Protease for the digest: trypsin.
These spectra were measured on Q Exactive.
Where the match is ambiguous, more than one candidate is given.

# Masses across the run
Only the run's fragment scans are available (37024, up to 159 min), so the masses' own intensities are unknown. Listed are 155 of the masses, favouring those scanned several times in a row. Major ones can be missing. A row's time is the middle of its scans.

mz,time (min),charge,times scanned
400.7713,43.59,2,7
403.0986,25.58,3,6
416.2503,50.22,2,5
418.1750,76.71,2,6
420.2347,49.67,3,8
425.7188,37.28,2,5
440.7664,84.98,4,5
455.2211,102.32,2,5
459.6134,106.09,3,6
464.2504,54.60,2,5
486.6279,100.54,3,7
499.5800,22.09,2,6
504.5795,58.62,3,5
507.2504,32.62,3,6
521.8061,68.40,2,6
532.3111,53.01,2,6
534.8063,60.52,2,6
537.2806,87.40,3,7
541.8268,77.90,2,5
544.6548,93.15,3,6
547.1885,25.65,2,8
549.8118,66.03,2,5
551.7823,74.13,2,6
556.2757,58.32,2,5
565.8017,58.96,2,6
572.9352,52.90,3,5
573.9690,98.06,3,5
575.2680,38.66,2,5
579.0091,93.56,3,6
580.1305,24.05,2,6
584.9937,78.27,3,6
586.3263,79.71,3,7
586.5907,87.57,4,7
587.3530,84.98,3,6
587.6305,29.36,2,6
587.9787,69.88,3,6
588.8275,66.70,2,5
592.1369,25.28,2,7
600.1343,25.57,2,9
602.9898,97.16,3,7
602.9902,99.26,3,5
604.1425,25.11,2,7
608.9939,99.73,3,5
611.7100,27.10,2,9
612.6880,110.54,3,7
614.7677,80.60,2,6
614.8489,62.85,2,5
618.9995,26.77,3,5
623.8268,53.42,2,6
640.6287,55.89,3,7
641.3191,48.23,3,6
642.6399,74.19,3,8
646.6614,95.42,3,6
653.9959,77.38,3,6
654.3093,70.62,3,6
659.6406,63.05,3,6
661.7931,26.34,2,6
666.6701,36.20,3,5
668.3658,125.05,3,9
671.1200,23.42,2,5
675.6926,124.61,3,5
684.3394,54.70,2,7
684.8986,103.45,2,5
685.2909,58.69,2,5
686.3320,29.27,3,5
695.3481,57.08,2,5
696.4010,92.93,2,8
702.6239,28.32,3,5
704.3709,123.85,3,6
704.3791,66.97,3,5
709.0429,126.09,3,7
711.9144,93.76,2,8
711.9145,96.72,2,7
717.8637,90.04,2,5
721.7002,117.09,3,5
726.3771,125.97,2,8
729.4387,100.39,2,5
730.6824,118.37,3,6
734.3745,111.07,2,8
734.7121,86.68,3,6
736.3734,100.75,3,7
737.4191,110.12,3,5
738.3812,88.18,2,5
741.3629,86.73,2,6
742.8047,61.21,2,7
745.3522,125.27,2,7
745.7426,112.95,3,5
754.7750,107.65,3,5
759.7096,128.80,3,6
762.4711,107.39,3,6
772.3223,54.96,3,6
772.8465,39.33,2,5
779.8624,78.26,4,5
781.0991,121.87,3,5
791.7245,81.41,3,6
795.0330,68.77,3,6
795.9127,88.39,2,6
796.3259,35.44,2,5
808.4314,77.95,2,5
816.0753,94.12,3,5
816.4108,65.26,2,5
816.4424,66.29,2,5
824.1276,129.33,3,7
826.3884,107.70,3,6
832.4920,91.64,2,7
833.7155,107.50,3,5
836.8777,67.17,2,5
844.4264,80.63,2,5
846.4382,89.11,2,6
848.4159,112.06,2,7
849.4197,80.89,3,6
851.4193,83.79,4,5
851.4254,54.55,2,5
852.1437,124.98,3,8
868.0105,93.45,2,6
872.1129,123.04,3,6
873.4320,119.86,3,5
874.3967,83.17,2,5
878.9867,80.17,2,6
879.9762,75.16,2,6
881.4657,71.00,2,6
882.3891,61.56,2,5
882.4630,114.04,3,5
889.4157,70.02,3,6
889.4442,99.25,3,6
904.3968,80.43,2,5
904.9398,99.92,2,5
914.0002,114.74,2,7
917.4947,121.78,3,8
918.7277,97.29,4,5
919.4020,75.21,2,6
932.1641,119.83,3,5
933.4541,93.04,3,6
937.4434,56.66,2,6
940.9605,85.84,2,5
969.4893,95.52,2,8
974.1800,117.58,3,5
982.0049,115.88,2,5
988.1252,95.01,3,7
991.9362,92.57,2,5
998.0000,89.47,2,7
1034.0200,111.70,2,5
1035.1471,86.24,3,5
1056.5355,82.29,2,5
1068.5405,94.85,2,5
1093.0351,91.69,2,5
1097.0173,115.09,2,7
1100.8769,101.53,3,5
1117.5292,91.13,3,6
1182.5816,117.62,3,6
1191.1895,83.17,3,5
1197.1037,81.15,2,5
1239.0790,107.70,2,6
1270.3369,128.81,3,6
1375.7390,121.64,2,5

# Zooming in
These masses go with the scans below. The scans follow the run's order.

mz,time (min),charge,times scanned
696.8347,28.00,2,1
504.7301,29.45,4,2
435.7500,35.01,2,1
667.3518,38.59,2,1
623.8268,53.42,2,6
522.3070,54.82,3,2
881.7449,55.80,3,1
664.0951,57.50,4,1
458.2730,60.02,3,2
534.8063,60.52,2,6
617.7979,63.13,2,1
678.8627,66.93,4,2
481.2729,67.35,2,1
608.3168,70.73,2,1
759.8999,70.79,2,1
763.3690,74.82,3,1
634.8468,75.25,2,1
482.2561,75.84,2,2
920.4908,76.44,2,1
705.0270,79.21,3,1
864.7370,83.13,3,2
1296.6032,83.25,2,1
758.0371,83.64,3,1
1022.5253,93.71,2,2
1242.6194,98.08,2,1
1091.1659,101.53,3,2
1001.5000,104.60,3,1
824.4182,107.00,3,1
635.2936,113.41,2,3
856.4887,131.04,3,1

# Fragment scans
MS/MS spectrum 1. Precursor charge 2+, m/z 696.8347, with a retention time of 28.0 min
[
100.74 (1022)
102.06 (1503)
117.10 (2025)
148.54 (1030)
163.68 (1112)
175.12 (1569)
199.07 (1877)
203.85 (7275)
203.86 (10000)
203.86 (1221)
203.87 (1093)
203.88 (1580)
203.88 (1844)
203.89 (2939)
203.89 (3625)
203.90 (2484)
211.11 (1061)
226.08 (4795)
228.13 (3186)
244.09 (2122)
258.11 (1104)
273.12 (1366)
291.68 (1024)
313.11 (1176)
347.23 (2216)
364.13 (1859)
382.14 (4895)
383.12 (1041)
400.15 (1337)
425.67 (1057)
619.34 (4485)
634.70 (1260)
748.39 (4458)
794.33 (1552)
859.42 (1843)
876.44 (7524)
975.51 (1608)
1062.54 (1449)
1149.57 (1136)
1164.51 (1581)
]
Proposed peptide: ENSSVQESNASIK
Reliability: 99%
Other possibilities: n/a
Matched peaks:
mz,ion
102.06,a1+
226.08,b2-H2O+
244.09,b2+
273.12,int. SNA
313.11,b3-H2O+
347.23,y3+
400.15,b4-H2O+
619.34,y6+
748.39,y7+
859.42,y8-NH3+
876.44,y8+
975.51,y9+
1062.54,y10+
1149.57,y11+

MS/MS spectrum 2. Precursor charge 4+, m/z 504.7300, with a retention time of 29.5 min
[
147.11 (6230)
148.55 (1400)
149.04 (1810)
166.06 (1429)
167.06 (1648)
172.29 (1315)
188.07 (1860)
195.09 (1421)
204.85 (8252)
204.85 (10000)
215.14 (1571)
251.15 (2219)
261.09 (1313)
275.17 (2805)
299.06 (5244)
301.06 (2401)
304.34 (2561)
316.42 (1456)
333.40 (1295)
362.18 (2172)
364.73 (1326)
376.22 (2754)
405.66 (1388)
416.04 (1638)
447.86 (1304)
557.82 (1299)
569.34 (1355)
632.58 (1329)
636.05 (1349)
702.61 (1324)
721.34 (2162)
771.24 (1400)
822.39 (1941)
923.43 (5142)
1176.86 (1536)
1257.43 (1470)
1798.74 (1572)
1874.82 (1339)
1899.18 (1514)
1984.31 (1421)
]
Proposed peptide: MELHGEGTTHTTTDETGAK
Reliability: 90%
Other possibilities: n/a
Matched peaks:
mz,ion
147.11,y1+
261.09,b2+
275.17,y3+
376.22,y4+
721.34,y7+
822.39,y8+
923.43,y9+

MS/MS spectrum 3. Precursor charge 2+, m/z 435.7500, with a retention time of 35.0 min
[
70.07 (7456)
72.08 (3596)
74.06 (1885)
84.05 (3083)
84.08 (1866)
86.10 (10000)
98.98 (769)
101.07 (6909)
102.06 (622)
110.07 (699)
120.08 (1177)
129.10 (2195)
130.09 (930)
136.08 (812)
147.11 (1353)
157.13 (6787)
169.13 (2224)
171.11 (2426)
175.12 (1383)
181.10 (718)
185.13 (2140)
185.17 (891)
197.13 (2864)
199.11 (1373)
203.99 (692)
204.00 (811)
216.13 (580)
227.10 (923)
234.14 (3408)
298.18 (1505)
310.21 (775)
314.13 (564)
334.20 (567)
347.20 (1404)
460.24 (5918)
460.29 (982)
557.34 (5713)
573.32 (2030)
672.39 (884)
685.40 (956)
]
Proposed peptide: TPVIPESK
Reliability: 99%
Other possibilities: n/a
Matched peaks:
mz,ion
70.07,P immonium
72.08,V immonium
74.06,a1+
84.05,E-H2O immonium
84.08,K-NH3 immonium
86.10,L/I immonium
102.06,E immonium
129.10,y1-H2O+
130.09,y1-NH3+
147.11,y1+
169.13,int. PV-CO
171.11,a2+
181.10,b2-H2O+
197.13,int. PV
199.11,b2+
216.13,y2-H2O+
227.10,int. PE
234.14,y2+
298.18,b3+
310.21,int. PVI
314.13,int. PES
460.24,y4+
573.32,y5+
672.39,y6+

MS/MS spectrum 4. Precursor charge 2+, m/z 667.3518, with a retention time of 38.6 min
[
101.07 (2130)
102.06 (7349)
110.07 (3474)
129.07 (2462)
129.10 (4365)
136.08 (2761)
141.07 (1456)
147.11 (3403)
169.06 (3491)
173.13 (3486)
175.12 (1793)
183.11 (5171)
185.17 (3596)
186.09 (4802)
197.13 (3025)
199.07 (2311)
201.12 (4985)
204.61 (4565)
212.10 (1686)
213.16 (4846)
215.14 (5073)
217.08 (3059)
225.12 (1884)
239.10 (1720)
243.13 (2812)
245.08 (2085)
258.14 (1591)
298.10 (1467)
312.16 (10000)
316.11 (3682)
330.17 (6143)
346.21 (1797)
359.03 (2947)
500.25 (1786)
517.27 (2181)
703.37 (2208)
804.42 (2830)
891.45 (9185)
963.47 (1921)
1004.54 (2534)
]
Proposed peptide: LSEISTSVQQNK
Reliability: 99%
Other possibilities: n/a
Matched peaks:
mz,ion
101.07,Q immonium
102.06,E immonium
129.10,y1-H2O+
147.11,y1+
173.13,a2+
183.11,b2-H2O+
201.12,b2+
312.16,b3-H2O+
330.17,b3+
500.25,y4-NH3+
517.27,y4+
703.37,y6+
804.42,y7+
891.45,y8+
1004.54,y9+

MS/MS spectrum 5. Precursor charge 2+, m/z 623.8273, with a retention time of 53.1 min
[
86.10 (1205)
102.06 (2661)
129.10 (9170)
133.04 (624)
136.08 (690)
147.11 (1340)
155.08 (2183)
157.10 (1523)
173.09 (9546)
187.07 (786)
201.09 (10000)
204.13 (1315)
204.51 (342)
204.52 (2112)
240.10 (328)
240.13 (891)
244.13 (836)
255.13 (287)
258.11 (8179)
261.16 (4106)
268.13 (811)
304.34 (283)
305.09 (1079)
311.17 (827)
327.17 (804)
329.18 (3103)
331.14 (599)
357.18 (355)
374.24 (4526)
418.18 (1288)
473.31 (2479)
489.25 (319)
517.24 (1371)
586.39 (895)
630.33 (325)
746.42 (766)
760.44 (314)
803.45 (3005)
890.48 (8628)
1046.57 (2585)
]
Proposed peptide: unidentified

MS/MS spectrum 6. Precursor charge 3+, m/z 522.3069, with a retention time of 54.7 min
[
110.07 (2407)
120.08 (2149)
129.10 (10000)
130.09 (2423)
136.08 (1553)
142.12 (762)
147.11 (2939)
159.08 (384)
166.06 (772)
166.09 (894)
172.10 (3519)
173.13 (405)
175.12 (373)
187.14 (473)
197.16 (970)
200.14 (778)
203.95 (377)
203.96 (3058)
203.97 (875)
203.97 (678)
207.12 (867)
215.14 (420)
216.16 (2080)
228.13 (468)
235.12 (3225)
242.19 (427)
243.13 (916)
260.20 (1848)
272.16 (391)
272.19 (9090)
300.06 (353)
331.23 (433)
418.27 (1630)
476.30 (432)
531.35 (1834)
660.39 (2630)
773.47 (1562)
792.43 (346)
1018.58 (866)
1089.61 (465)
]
Proposed peptide: KLPHAGSTLELSALK
Reliability: 99%
Other possibilities: n/a
Matched peaks:
mz,ion
110.07,H immonium
129.10,y1-H2O+
130.09,y1-NH3+
147.11,y1+
242.19,b2+
260.20,y2+
272.16,int. LSA
331.23,y3+
418.27,y4+
476.30,b4+
531.35,y5+
660.39,y6+
773.47,y7+
792.43,b8+
1018.58,y10+
1089.61,y11+

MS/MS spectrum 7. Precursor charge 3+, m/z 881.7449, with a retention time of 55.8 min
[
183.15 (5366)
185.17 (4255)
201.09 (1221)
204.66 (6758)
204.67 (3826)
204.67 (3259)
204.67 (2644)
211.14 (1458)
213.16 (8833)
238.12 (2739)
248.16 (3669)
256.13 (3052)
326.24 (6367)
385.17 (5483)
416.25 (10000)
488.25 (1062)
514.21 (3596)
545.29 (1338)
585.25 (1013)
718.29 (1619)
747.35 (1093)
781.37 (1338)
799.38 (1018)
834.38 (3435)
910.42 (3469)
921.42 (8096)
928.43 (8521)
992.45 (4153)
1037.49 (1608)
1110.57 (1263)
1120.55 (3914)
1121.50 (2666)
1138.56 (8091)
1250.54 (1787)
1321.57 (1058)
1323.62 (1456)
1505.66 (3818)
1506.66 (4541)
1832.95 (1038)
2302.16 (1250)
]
Proposed peptide: ESEKDEPLPLPSAEEASSSDEPATK
Reliability: 99%
Other possibilities: n/a
Matched peaks:
mz,ion
183.15,int. PL-CO
201.09,int. AE
211.14,int. PL
238.12,int. PSA-H2O
248.16,y2+
256.13,int. PSA
385.17,int. PSAE
416.25,y4+
514.21,int. PSAEE
545.29,y5+
585.25,int. PSAEEA
718.29,b6+
747.35,y7+
834.38,y8+
910.42,b8-H2O+
921.42,y9+
928.43,b8+
992.45,y10+
1110.57,a10+
1120.55,b10-H2O+
1121.50,y11+
1138.56,b10+
1250.54,y12+
1321.57,y13+
1505.66,y15+
1506.66,y15+ M+1

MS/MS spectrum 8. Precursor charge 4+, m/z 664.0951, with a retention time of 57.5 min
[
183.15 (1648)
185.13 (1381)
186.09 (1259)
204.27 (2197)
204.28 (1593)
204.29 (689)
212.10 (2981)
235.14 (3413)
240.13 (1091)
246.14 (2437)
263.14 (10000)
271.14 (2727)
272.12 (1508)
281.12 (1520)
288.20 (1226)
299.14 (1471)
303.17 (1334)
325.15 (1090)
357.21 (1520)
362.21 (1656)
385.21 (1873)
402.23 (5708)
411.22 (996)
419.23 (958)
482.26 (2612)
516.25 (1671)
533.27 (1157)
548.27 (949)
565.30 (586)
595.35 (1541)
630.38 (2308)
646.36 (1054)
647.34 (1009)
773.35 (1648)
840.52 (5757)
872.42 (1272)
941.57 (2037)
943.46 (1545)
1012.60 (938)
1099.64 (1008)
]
Proposed peptide: KE(+14.02)GHSGYVATGQNPNSATPLAEAIVK
Reliability: 25%
Other possibilities: K(+14.02)EGHSGYVATGQNPNSATPLAEAIVK (10%); something unlisted (65%)
Matched peaks, taking the likeliest candidate:
mz,ion
272.12,int. AEA
281.12,int. PNS-H2O
299.14,int. PNS
385.21,int. LAEA
411.22,int. PLAE
482.26,int. PLAEA
595.35,int. PLAEAI
630.38,y6+
773.35,b7+
840.52,y8+
872.42,b8+
941.57,y9+
943.46,b9+
1012.60,y10+
1099.64,y11+

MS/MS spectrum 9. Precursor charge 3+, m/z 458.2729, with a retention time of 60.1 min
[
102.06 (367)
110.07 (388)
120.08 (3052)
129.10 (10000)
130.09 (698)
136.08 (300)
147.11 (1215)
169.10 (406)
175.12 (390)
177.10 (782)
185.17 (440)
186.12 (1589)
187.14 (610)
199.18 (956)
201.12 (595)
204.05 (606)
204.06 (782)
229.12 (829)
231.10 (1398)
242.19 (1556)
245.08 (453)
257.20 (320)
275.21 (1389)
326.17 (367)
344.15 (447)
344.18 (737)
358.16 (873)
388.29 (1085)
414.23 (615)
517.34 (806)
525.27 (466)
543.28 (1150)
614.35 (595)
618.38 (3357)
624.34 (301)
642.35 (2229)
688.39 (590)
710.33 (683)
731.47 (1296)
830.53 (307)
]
Proposed peptide: GKLDEVITELKK
Reliability: 99%
Other possibilities: n/a
Matched peaks:
mz,ion
102.06,E immonium
129.10,y1-H2O+
130.09,y1-NH3+
147.11,y1+
169.10,b2-NH3+
186.12,b2+
257.20,y2-H2O+
275.21,y2+
326.17,int. ITE-H2O
344.15,int. DEV
344.18,int. ITE
358.16,int. LDE
388.29,y3+
414.23,b4+
517.34,y4+
525.27,b5-H2O+
543.28,b5+
614.35,a6+
618.38,y5+
624.34,b6-H2O+
642.35,b6+
731.47,y6+
830.53,y7+

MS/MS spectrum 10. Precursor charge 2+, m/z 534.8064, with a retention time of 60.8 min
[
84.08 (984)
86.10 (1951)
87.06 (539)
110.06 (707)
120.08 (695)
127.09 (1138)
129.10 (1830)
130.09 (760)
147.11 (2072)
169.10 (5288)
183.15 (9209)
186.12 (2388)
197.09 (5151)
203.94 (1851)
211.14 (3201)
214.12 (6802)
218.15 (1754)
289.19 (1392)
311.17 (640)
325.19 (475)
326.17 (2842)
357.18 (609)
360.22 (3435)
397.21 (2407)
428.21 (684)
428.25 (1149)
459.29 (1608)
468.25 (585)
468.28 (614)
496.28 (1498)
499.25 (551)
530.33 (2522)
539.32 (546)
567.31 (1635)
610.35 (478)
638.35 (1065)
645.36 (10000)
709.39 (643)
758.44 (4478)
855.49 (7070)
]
Proposed peptide: VNPLDAVAAAK
Reliability: 99%
Other possibilities: n/a
Matched peaks:
mz,ion
84.08,K-NH3 immonium
86.10,L/I immonium
87.06,N immonium
129.10,y1-H2O+
130.09,y1-NH3+
147.11,y1+
183.15,int. PL-CO
186.12,a2+
197.09,b2-NH3+
211.14,int. PL
214.12,b2+
218.15,y2+
289.19,y3+
311.17,b3+
325.19,int. NPL
326.17,int. PLD
357.18,int. DAVA
360.22,y4+
397.21,int. PLDA
428.25,y9++
459.29,y5+
496.28,int. PLDAV
530.33,y6+
567.31,int. PLDAVA
645.36,y7+
709.39,b7+
758.44,y8+
855.49,y9+

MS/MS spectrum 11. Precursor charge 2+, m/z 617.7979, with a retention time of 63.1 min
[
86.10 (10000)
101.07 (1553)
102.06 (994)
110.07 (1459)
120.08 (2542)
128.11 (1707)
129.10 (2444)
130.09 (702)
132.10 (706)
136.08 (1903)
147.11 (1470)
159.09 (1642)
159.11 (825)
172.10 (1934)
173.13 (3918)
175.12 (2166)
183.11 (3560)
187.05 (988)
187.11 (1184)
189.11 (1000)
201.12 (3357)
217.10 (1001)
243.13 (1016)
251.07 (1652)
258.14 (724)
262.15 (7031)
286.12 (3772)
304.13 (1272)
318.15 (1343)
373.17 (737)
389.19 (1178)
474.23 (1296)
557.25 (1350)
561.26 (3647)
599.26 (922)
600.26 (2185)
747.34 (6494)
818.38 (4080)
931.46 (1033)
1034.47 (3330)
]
Proposed peptide: VTCLAWSPDSR
Reliability: 99%
Other possibilities: n/a
Matched peaks:
mz,ion
86.10,L/I immonium
159.09,W immonium
173.13,a2+
175.12,y1+
183.11,b2-H2O+
189.11,int. CL-CO
201.12,b2+
217.10,int. CL
262.15,y2+
286.12,b3-H2O+
304.13,b3+
318.15,int. TCL
389.19,int. TCLA
474.23,y4+
561.26,y5+
747.34,y6+
818.38,y7+
931.46,y8+
1034.47,y9+

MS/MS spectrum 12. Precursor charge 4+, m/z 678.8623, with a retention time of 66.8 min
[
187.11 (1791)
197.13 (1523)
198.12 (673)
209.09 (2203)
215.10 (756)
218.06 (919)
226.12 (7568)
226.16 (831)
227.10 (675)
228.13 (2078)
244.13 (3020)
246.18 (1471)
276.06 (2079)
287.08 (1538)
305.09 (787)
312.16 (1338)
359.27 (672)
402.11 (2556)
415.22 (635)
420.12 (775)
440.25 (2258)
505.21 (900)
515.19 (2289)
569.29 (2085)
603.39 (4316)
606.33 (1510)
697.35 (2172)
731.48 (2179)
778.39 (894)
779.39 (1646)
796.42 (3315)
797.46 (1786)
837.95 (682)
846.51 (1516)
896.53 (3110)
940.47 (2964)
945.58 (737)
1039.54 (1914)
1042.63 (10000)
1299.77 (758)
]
Proposed peptide: DKPKEDVQVVDC(+57.02)GSLPVDKPFLVK
Reliability: 90%
Other possibilities: n/a
Matched peaks:
mz,ion
187.11,int. DV-CO
197.13,int. PV
215.10,int. DV
218.06,int. C(+57.02)G
226.12,b2-H2O+
226.16,int. KP
227.10,b2-NH3+
228.13,int. VQ
244.13,b2+
246.18,y2+
276.06,int. DC(+57.02)
287.08,int. C(+57.02)GS-H2O
305.09,int. C(+57.02)GS
312.16,int. PVD
359.27,y3+
420.12,int. DC(+57.02)GS
440.25,int. PVDK
569.29,int. PKEDV
603.39,y5+
697.35,int. PKEDVQ
731.48,y6+
846.51,y7+
940.47,b8+
945.58,y8+
1039.54,b9+
1042.63,y9+
1299.77,y12+

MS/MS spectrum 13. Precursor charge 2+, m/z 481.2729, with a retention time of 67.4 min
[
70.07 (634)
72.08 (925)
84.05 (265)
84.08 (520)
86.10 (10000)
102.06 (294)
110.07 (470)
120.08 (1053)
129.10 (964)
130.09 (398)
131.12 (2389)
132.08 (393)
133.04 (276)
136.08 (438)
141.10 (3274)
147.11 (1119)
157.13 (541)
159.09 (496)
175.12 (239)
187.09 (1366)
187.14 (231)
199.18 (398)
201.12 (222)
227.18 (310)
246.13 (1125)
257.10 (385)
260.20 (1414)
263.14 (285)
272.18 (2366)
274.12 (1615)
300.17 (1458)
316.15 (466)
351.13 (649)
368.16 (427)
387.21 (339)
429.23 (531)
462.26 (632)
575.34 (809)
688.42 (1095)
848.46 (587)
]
Proposed peptide: IWSLSDLK
Reliability: 90%
Other possibilities: n/a
Matched peaks:
mz,ion
84.08,K-NH3 immonium
86.10,L/I immonium
129.10,y1-H2O+
130.09,y1-NH3+
147.11,y1+
159.09,W immonium
201.12,int. SL
260.20,y2+
272.18,a2+
300.17,b2+
316.15,int. LSD
387.21,b3+
429.23,int. LSDL
462.26,y4+
575.34,y5+
848.46,y7+

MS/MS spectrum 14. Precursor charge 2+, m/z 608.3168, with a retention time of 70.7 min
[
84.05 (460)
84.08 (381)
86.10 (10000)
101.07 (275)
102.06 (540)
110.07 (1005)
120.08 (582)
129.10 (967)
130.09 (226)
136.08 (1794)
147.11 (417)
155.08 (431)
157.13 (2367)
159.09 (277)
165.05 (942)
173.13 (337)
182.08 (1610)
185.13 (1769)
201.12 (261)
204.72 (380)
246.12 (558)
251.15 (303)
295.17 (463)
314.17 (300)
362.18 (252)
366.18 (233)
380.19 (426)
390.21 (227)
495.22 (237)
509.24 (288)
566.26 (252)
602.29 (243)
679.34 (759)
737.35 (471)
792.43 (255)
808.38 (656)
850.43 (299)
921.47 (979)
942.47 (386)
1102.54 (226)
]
Proposed peptide: IAEVEHLELY
Reliability: 99%
Other possibilities: n/a
Matched peaks:
mz,ion
84.05,E-H2O immonium
86.10,L/I immonium
102.06,E immonium
110.07,H immonium
136.08,Y immonium
157.13,a2+
182.08,y1+
185.13,b2+
251.15,int. HL
295.17,y2+
314.17,b3+
362.18,int. EHL-H2O
366.18,int. VEH
380.19,int. EHL
495.22,int. EVEH
509.24,int. EHLE
679.34,b6+
792.43,b7+
921.47,b8+
1102.54,y9+

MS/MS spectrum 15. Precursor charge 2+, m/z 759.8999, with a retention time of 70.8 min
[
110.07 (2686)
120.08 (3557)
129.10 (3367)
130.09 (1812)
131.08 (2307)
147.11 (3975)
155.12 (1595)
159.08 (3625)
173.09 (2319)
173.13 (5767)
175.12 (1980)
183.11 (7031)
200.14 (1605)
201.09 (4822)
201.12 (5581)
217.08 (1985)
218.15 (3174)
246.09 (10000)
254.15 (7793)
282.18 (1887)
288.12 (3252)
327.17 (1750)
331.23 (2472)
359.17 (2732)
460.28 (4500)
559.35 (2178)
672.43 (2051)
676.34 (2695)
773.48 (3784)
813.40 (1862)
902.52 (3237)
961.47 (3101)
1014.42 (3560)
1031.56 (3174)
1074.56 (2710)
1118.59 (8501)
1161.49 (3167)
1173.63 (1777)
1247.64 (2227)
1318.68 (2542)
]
Proposed peptide: LSAESEETLVELAK
Reliability: 99%
Other possibilities: n/a
Matched peaks:
mz,ion
129.10,y1-H2O+
130.09,y1-NH3+
131.08,int. SA-CO
147.11,y1+
159.08,int. SA
173.09,int. AE-CO
173.13,a2+
183.11,b2-H2O+
200.14,y2-H2O+
201.09,int. AE
201.12,b2+
217.08,int. ES
218.15,y2+
254.15,b3-H2O+
288.12,int. SAE
331.23,y3+
460.28,y4+
559.35,y5+
672.43,y6+
773.48,y7+
902.52,y8+
1031.56,y9+
1118.59,y10+
1247.64,y11+
1318.68,y12+

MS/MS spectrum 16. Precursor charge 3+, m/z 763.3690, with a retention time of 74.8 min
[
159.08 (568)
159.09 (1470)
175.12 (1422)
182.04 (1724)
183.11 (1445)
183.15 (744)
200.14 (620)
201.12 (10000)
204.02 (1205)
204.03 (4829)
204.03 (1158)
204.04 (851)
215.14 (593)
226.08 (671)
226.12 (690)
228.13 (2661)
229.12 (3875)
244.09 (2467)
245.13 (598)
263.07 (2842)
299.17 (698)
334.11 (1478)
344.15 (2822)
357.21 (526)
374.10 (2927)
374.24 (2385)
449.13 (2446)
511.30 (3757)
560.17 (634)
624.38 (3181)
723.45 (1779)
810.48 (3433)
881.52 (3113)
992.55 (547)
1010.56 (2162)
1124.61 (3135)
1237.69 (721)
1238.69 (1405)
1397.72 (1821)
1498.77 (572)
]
Proposed peptide: VEDM(+15.99)ADLTC(+57.02)LNEASVLHNLK
Reliability: 99%
Other possibilities: n/a
Matched peaks:
mz,ion
159.08,int. AS
200.14,int. LN-CO
201.12,a2+
215.14,int. LT
226.08,int. NE-H2O
228.13,int. LN
229.12,b2+
244.09,int. NE
263.07,int. DM(+15.99)
334.11,int. DM(+15.99)A
344.15,b3+
357.21,y3-NH3+
374.24,y3+
449.13,int. DM(+15.99)AD
511.30,y4+
624.38,y5+
723.45,y6+
810.48,y7+
881.52,y8+
992.55,y9-H2O+
1010.56,y9+
1124.61,y10+
1237.69,y11+
1397.72,y12+
1498.77,y13+

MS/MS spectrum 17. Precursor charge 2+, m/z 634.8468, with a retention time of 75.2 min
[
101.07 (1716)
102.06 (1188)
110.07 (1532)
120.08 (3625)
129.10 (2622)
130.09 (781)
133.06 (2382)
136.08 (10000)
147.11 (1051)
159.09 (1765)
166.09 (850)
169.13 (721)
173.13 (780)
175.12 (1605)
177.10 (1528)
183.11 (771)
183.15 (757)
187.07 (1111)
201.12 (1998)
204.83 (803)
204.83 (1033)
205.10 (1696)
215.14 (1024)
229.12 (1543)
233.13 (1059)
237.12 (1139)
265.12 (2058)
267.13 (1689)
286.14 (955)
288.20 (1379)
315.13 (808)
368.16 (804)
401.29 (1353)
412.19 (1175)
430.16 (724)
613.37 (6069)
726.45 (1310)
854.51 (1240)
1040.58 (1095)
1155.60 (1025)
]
Proposed peptide: IDGEQIPDLLR
Reliability: 99%
Other possibilities: n/a
Matched peaks:
mz,ion
101.07,Q immonium
102.06,E immonium
175.12,y1+
201.12,a2+
229.12,b2+
286.14,b3+
288.20,y2+
315.13,int. GEQ
401.29,y3+
430.16,int. DGEQ
613.37,y5+
726.45,y6+
854.51,y7+
1040.58,y9+
1155.60,y10+

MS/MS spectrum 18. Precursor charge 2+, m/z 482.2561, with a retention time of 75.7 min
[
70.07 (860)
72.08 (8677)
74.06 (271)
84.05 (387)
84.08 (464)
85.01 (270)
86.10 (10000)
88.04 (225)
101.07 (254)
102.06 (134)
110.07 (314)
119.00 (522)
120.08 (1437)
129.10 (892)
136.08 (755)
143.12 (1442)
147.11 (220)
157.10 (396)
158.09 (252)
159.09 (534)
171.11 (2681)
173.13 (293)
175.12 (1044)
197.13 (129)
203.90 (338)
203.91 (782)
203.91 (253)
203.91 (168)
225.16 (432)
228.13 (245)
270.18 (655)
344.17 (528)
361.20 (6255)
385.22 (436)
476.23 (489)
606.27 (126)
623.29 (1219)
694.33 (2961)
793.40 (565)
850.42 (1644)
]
Proposed peptide: LGVAFDWR
Reliability: 99%
Other possibilities: n/a
Matched peaks:
mz,ion
72.08,V immonium
86.10,L/I immonium
88.04,D immonium
120.08,F immonium
129.10,int. GV-CO
143.12,a2+
157.10,int. GV
158.09,y1-NH3+
159.09,W immonium
171.11,b2+
175.12,y1+
228.13,int. GVA
270.18,b3+
344.17,y2-NH3+
361.20,y2+
476.23,y3+
606.27,y4-NH3+
623.29,y4+
694.33,y5+
793.40,y6+
850.42,y7+

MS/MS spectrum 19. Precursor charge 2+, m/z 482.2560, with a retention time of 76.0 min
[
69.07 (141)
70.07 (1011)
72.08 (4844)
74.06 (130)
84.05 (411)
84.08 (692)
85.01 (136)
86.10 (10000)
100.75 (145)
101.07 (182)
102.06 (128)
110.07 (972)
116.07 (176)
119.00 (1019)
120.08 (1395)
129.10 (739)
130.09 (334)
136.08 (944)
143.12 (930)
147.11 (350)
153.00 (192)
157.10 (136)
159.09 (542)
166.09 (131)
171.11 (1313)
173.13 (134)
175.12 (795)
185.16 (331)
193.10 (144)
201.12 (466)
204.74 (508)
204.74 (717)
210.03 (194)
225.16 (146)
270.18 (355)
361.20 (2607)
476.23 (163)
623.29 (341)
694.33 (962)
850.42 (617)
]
The same precursor as scan 18 and at about the same time. The peaks in common include that scan's b2+, b3+, y1+, y2+, y3+, y4+, y5+ and y7+.
Proposed peptide: LGVAFDWR
Reliability: 99%
Other possibilities: n/a
Matched peaks:
mz,ion
72.08,V immonium
86.10,L/I immonium
120.08,F immonium
129.10,int. GV-CO
143.12,a2+
157.10,int. GV
159.09,W immonium
171.11,b2+
175.12,y1+
270.18,b3+
361.20,y2+
476.23,y3+
623.29,y4+
694.33,y5+
850.42,y7+

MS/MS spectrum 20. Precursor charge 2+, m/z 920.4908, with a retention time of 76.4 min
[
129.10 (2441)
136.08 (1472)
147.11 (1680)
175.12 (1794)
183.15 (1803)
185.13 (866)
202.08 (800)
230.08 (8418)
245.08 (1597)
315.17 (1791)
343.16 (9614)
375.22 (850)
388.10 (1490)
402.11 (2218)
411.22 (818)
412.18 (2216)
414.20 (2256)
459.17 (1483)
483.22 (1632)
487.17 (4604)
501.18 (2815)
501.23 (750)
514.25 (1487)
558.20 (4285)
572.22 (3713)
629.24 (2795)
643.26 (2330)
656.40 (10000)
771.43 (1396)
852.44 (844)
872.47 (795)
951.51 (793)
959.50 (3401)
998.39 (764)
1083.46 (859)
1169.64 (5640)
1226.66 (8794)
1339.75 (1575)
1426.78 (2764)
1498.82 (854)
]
Proposed peptide: NDIASLGPISTDPIAVEK
Reliability: 99%
Other possibilities: n/a
Matched peaks:
mz,ion
129.10,y1-H2O+
147.11,y1+
185.13,int. IA
202.08,a2+
230.08,b2+
315.17,a3+
343.16,b3+
375.22,y3+
414.20,b4+
483.22,b5-H2O+
501.23,b5+
514.25,int. PISTD
656.40,y6+
771.43,y7+
872.47,y8+
959.50,y9+
1169.64,y11+
1226.66,y12+
1339.75,y13+
1426.78,y14+

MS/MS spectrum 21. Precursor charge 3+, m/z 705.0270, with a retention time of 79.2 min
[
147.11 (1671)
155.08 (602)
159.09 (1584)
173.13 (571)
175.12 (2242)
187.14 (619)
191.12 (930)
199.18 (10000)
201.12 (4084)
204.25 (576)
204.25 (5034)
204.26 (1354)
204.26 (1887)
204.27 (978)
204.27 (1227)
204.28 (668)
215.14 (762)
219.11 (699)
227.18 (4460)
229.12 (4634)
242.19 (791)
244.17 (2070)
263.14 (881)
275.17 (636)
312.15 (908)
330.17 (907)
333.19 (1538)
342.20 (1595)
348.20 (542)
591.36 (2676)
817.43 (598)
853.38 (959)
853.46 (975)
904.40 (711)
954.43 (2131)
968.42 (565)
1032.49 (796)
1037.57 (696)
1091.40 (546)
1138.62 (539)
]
Proposed peptide: LITDAAGM(+15.99)DATALFDPIHPK
Reliability: 90%
Other possibilities: n/a
Matched peaks:
mz,ion
147.11,y1+
191.12,y3++
199.18,a2+
227.18,b2+
244.17,y2+
312.15,int. ITD-H2O
330.17,int. ITD
348.20,int. PIH
591.36,y5+
853.46,y7+
904.40,b9+
1037.57,y9+
1138.62,y10+

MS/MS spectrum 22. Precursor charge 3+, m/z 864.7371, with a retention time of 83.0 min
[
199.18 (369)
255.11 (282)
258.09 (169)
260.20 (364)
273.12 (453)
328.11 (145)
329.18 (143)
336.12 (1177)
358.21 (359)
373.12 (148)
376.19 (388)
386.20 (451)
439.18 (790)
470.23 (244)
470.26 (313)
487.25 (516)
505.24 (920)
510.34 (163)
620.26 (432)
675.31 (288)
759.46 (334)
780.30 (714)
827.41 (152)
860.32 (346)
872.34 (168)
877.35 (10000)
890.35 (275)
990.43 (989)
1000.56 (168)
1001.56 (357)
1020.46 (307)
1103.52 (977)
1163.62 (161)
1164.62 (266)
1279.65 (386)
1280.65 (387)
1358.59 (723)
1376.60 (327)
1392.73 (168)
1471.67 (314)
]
Proposed peptide: GTNLTGMGLGEDETILIPC(+57.02)DENSR
Reliability: 99%
Other possibilities: n/a
Matched peaks:
mz,ion
255.11,b3-H2O+
258.09,int. PC(+57.02)
273.12,b3+
329.18,int. TNL
358.21,a4+
373.12,int. PC(+57.02)D
376.19,y3+
386.20,b4+
439.18,y7++
470.23,b5-NH3+
487.25,b5+
505.24,y4+
620.26,y5+
675.31,b7+
780.30,y6+
827.41,b9-H2O+
860.32,y7-NH3+
877.35,y7+
990.43,y8+
1103.52,y9+
1358.59,b14-H2O+
1376.60,b14+
1471.67,b15-H2O+

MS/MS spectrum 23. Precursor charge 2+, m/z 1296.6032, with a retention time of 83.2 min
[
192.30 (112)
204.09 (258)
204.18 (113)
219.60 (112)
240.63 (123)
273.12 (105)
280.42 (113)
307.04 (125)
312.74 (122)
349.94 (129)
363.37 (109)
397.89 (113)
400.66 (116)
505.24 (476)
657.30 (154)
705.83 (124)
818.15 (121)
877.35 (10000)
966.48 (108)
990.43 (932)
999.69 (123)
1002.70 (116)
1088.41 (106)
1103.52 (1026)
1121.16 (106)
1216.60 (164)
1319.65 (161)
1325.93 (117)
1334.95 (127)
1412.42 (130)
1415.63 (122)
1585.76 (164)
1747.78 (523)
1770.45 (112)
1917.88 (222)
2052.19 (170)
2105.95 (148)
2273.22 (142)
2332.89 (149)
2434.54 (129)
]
Same neutral mass as scan 22, at another charge and at about the same time. The peaks in common include that scan's b3+, y4+, y7+, y8+ and y9+.
Proposed peptide: GTNLTGMGLGEDETILIPC(+57.02)DENSR
Reliability: 90%
Other possibilities: n/a
Matched peaks:
mz,ion
273.12,b3+
505.24,y4+
657.30,b7-H2O+
877.35,y7+
990.43,y8+
1103.52,y9+
1216.60,y10+
1585.76,b16-NH3+
1747.78,y15+
1917.88,y17+
2105.95,y19+

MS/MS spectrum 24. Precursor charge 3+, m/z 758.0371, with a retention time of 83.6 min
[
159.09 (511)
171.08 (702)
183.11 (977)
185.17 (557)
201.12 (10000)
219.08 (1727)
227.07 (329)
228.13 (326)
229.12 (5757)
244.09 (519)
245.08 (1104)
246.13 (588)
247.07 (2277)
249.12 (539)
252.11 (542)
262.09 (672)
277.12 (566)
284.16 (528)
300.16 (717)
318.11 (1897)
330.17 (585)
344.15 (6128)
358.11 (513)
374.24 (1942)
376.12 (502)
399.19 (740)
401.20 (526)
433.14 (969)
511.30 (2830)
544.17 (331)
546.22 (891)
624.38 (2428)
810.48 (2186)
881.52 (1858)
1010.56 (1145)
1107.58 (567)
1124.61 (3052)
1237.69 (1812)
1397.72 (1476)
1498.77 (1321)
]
Compared with scan 16, this peptide measures about 16.00 Da lighter. The peaks in common include scan 16's y5+, y7+, y8+, y9+, y10+, y11+, y12+ and y13+.
Proposed peptide: VEDMADLTC(+57.02)LNEASVLHNLK
Reliability: 99%
Other possibilities: n/a
Matched peaks:
mz,ion
201.12,a2+
219.08,int. DM-CO
227.07,int. ED-H2O
228.13,int. LN
229.12,b2+
244.09,int. NE
245.08,int. ED
247.07,int. DM
252.11,int. HN
262.09,int. TC(+57.02)
300.16,int. ADL
318.11,int. DMA
330.17,int. DLT
344.15,b3+
358.11,int. EDM-H2O
374.24,y3+
376.12,int. EDM
401.20,int. ADLT
433.14,int. DMAD
511.30,y4+
546.22,b5+
624.38,y5+
810.48,y7+
881.52,y8+
1010.56,y9+
1107.58,y10-NH3+
1124.61,y10+
1237.69,y11+
1397.72,y12+
1498.77,y13+

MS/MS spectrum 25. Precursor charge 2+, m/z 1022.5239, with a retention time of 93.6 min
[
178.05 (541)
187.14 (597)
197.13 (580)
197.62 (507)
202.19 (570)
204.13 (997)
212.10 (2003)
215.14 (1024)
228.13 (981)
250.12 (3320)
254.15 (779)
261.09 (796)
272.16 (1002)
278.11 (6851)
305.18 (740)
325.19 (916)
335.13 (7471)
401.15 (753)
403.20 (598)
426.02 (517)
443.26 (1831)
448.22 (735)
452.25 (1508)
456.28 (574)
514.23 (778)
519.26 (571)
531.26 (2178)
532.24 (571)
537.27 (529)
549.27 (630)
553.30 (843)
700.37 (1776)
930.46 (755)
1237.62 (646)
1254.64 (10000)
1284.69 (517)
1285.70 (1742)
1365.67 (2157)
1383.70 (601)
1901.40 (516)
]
Proposed peptide: NYGLTLQPNLTEFTFTGK
Reliability: 99%
Other possibilities: n/a
Matched peaks:
mz,ion
187.14,int. LT-CO
197.13,int. LT-H2O
204.13,y2+
212.10,int. PN
215.14,int. LT
228.13,int. NL
250.12,a2+
254.15,int. GLT-H2O
261.09,b2-NH3+
272.16,int. GLT
278.11,b2+
305.18,y3+
325.19,int. PNL
335.13,b3+
448.22,b4+
452.25,y4+
456.28,int. LTLQ
531.26,b5-H2O+
532.24,b5-NH3+
549.27,b5+
553.30,y5+
700.37,y6+
930.46,y8+
1237.62,y11-NH3+
1254.64,y11+
1365.67,y12-NH3+

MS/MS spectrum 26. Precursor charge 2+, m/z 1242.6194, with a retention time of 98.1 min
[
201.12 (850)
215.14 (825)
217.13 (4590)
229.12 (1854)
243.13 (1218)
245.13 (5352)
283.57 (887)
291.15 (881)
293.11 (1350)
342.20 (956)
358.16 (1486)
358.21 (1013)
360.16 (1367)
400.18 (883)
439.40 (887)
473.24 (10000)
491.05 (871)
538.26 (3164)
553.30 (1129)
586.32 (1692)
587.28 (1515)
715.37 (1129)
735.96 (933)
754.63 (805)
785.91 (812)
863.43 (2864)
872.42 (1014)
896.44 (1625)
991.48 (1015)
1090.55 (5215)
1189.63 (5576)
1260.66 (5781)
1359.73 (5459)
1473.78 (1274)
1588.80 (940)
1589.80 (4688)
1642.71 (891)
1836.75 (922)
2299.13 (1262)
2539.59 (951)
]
Proposed peptide: ASLEHPEVQVVAVNDPFIDLEY
Reliability: 90%
Other possibilities: n/a
Matched peaks:
mz,ion
201.12,int. SL
215.14,int. LE-CO
217.13,int. PF-CO
229.12,int. EV
243.13,int. LE
245.13,int. PF
293.11,y2-H2O+
342.20,int. IDL
358.16,int. DLE
358.21,int. PFI
360.16,int. DPF
400.18,int. AVND
473.24,int. DPFI
538.26,b5+
553.30,int. PEVQV
586.32,int. PFIDL
715.37,int. PFIDLE
785.91,b15-H2O++
863.43,b8+
896.44,y7+
991.48,b9+
1090.55,b10+
1189.63,b11+
1260.66,b12+
1359.73,b13+
1473.78,b14+
1588.80,b15+

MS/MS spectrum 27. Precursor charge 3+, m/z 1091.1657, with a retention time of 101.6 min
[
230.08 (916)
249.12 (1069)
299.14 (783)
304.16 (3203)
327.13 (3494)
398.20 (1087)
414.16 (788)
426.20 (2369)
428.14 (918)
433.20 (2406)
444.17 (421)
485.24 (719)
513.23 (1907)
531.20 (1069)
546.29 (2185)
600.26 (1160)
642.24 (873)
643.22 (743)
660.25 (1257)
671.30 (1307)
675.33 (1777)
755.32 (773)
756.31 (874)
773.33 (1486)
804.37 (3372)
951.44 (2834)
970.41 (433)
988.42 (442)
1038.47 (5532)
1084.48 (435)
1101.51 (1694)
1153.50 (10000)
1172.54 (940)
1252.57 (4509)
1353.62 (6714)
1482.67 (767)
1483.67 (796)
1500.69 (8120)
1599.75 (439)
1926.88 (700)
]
Proposed peptide: DVDNSELSQIASSPDNVFTVDSFEELEER
Reliability: 99%
Other possibilities: n/a
Matched peaks:
mz,ion
230.08,int. DN
249.12,int. FT
304.16,y2+
327.13,int. PDN
414.16,int. SPDN
426.20,int. PDNV
433.20,y3+
444.17,b4+
531.20,b5+
546.29,y4+
642.24,b6-H2O+
643.22,b6-NH3+
660.25,b6+
675.33,y5+
755.32,b7-H2O+
756.31,b7-NH3+
773.33,b7+
804.37,y6+
951.44,y7+
970.41,b9-H2O+
988.42,b9+
1038.47,y8+
1084.48,b10-NH3+
1101.51,b10+
1153.50,y9+
1172.54,b11+
1252.57,y10+
1353.62,y11+
1482.67,y12-H2O+
1483.67,y12-NH3+
1500.69,y12+
1599.75,y13+

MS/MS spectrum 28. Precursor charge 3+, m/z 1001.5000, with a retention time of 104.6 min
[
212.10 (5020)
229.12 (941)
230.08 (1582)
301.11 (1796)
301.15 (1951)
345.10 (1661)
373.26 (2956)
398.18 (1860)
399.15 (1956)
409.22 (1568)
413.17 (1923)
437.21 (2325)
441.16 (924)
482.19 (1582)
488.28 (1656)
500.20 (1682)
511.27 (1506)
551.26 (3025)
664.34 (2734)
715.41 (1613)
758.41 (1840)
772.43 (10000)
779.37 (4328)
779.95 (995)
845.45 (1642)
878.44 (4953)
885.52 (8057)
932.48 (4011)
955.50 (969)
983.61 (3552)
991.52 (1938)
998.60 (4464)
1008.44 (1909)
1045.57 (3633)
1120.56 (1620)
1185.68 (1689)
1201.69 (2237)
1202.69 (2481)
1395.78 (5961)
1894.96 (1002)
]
Proposed peptide: NSVVEYMNAVPN(+0.98)GETPNWLIGNLDVVR selected as M+1
Reliability: 90%
Other possibilities: n/a
Matched peaks:
mz,ion
301.15,b3+
373.26,y3+
398.18,int. PNW
399.15,int. PN(+0.98)GE
488.28,y4+
500.20,int. PN(+0.98)GET
511.27,int. PNWL
715.41,y6+
772.43,y7+
885.52,y8+
998.60,y9+
1008.44,b9+
1395.78,y12+
1894.96,y17+

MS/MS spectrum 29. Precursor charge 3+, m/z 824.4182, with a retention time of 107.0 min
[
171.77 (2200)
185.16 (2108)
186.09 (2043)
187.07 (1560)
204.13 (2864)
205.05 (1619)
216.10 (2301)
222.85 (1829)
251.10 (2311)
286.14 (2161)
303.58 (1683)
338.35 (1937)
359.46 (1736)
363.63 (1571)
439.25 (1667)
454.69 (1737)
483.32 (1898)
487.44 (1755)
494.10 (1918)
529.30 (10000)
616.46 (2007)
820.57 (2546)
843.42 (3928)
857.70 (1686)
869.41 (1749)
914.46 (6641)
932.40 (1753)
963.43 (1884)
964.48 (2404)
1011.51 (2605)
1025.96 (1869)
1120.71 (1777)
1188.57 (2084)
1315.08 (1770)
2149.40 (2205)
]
Proposed peptide: GLDYYTGVIYEAVLAGEQPDLGK
Reliability: 90%
Other possibilities: n/a
Matched peaks:
mz,ion
204.13,y2+
286.14,b3+
529.30,y5+
843.42,y8+
869.41,b8+
914.46,y9+
964.48,b9-H2O+

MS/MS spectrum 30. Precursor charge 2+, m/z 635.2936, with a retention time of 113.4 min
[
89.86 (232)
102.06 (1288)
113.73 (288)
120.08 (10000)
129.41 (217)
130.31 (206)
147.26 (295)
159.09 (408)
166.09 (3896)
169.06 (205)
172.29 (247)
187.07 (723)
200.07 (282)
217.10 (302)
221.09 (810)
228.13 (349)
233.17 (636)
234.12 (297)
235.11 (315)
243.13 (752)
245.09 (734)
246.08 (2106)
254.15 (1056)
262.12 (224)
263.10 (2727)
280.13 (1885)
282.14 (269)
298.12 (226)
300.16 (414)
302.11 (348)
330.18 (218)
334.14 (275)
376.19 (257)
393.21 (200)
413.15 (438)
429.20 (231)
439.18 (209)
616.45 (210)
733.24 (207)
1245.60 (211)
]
Proposed peptide: EGIEWDFINF
Reliability: 99%
Other possibilities: n/a
Matched peaks:
mz,ion
102.06,a1+
120.08,F immonium
159.09,W immonium
166.09,y1+
169.06,b2-H2O+
187.07,b2+
228.13,int. IN
243.13,int. IE
262.12,y2-H2O+
263.10,y2-NH3+
280.13,y2+
282.14,b3-H2O+
300.16,b3+
302.11,int. WD
376.19,y3-NH3+
393.21,y3+
429.20,b4+

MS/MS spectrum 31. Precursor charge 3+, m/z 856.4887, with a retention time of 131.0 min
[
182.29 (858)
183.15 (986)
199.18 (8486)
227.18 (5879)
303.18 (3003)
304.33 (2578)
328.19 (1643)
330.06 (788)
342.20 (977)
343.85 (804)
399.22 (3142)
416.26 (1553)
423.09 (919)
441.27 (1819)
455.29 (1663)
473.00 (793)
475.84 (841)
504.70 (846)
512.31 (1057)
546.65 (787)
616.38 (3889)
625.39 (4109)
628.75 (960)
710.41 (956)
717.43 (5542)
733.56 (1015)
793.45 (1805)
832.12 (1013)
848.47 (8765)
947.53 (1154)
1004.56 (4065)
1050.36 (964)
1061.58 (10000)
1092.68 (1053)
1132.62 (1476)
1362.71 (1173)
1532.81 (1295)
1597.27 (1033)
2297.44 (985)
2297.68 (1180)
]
Proposed peptide: LLLDVAPLSLGIETAGGVMTSLIQR
Reliability: 99%
Other possibilities: n/a
Matched peaks:
mz,ion
199.18,a2+
227.18,b2+
303.18,y2+
328.19,int. LDV
342.20,int. LLD
399.22,int. LDVA
416.26,y3+
441.27,int. LLDV
455.29,b4+
616.38,y5+
625.39,b6+
717.43,y6+
848.47,y7+
947.53,y8+
1004.56,y9+
1061.58,y10+
1092.68,b11+
1132.62,y11+
1362.71,y13+
1532.81,y15+

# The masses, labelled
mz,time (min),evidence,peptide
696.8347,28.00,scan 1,ENSSVQESNASIK
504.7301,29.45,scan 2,MELHGEGTTHTTTDETGAK
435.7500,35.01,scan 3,TPVIPESK
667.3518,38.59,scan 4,LSEISTSVQQNK
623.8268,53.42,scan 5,unknown
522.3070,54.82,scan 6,KLPHAGSTLELSALK
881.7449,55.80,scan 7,ESEKDEPLPLPSAEEASSSDEPATK
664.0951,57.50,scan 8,KE(+14.02)GHSGYVATGQNPNSATPLAEAIVK (only a guess)
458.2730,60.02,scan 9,GKLDEVITELKK
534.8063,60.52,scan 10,VNPLDAVAAAK
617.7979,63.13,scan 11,VTCLAWSPDSR
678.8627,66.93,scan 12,DKPKEDVQVVDC(+57.02)GSLPVDKPFLVK
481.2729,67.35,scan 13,IWSLSDLK
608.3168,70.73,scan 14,IAEVEHLELY
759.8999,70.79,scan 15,LSAESEETLVELAK
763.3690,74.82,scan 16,VEDM(+15.99)ADLTC(+57.02)LNEASVLHNLK
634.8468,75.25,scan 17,IDGEQIPDLLR
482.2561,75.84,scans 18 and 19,LGVAFDWR
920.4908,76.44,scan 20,NDIASLGPISTDPIAVEK
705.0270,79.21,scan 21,LITDAAGM(+15.99)DATALFDPIHPK
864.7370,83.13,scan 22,GTNLTGMGLGEDETILIPC(+57.02)DENSR
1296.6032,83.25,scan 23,GTNLTGMGLGEDETILIPC(+57.02)DENSR
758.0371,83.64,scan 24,VEDMADLTC(+57.02)LNEASVLHNLK
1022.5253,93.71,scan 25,NYGLTLQPNLTEFTFTGK
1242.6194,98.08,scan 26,ASLEHPEVQVVAVNDPFIDLEY
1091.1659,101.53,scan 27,DVDNSELSQIASSPDNVFTVDSFEELEER
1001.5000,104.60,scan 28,NSVVEYMNAVPN(+0.98)GETPNWLIGNLDVVR selected as M+1
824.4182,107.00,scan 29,GLDYYTGVIYEAVLAGEQPDLGK
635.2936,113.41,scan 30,EGIEWDFINF
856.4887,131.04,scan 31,LLLDVAPLSLGIETAGGVMTSLIQR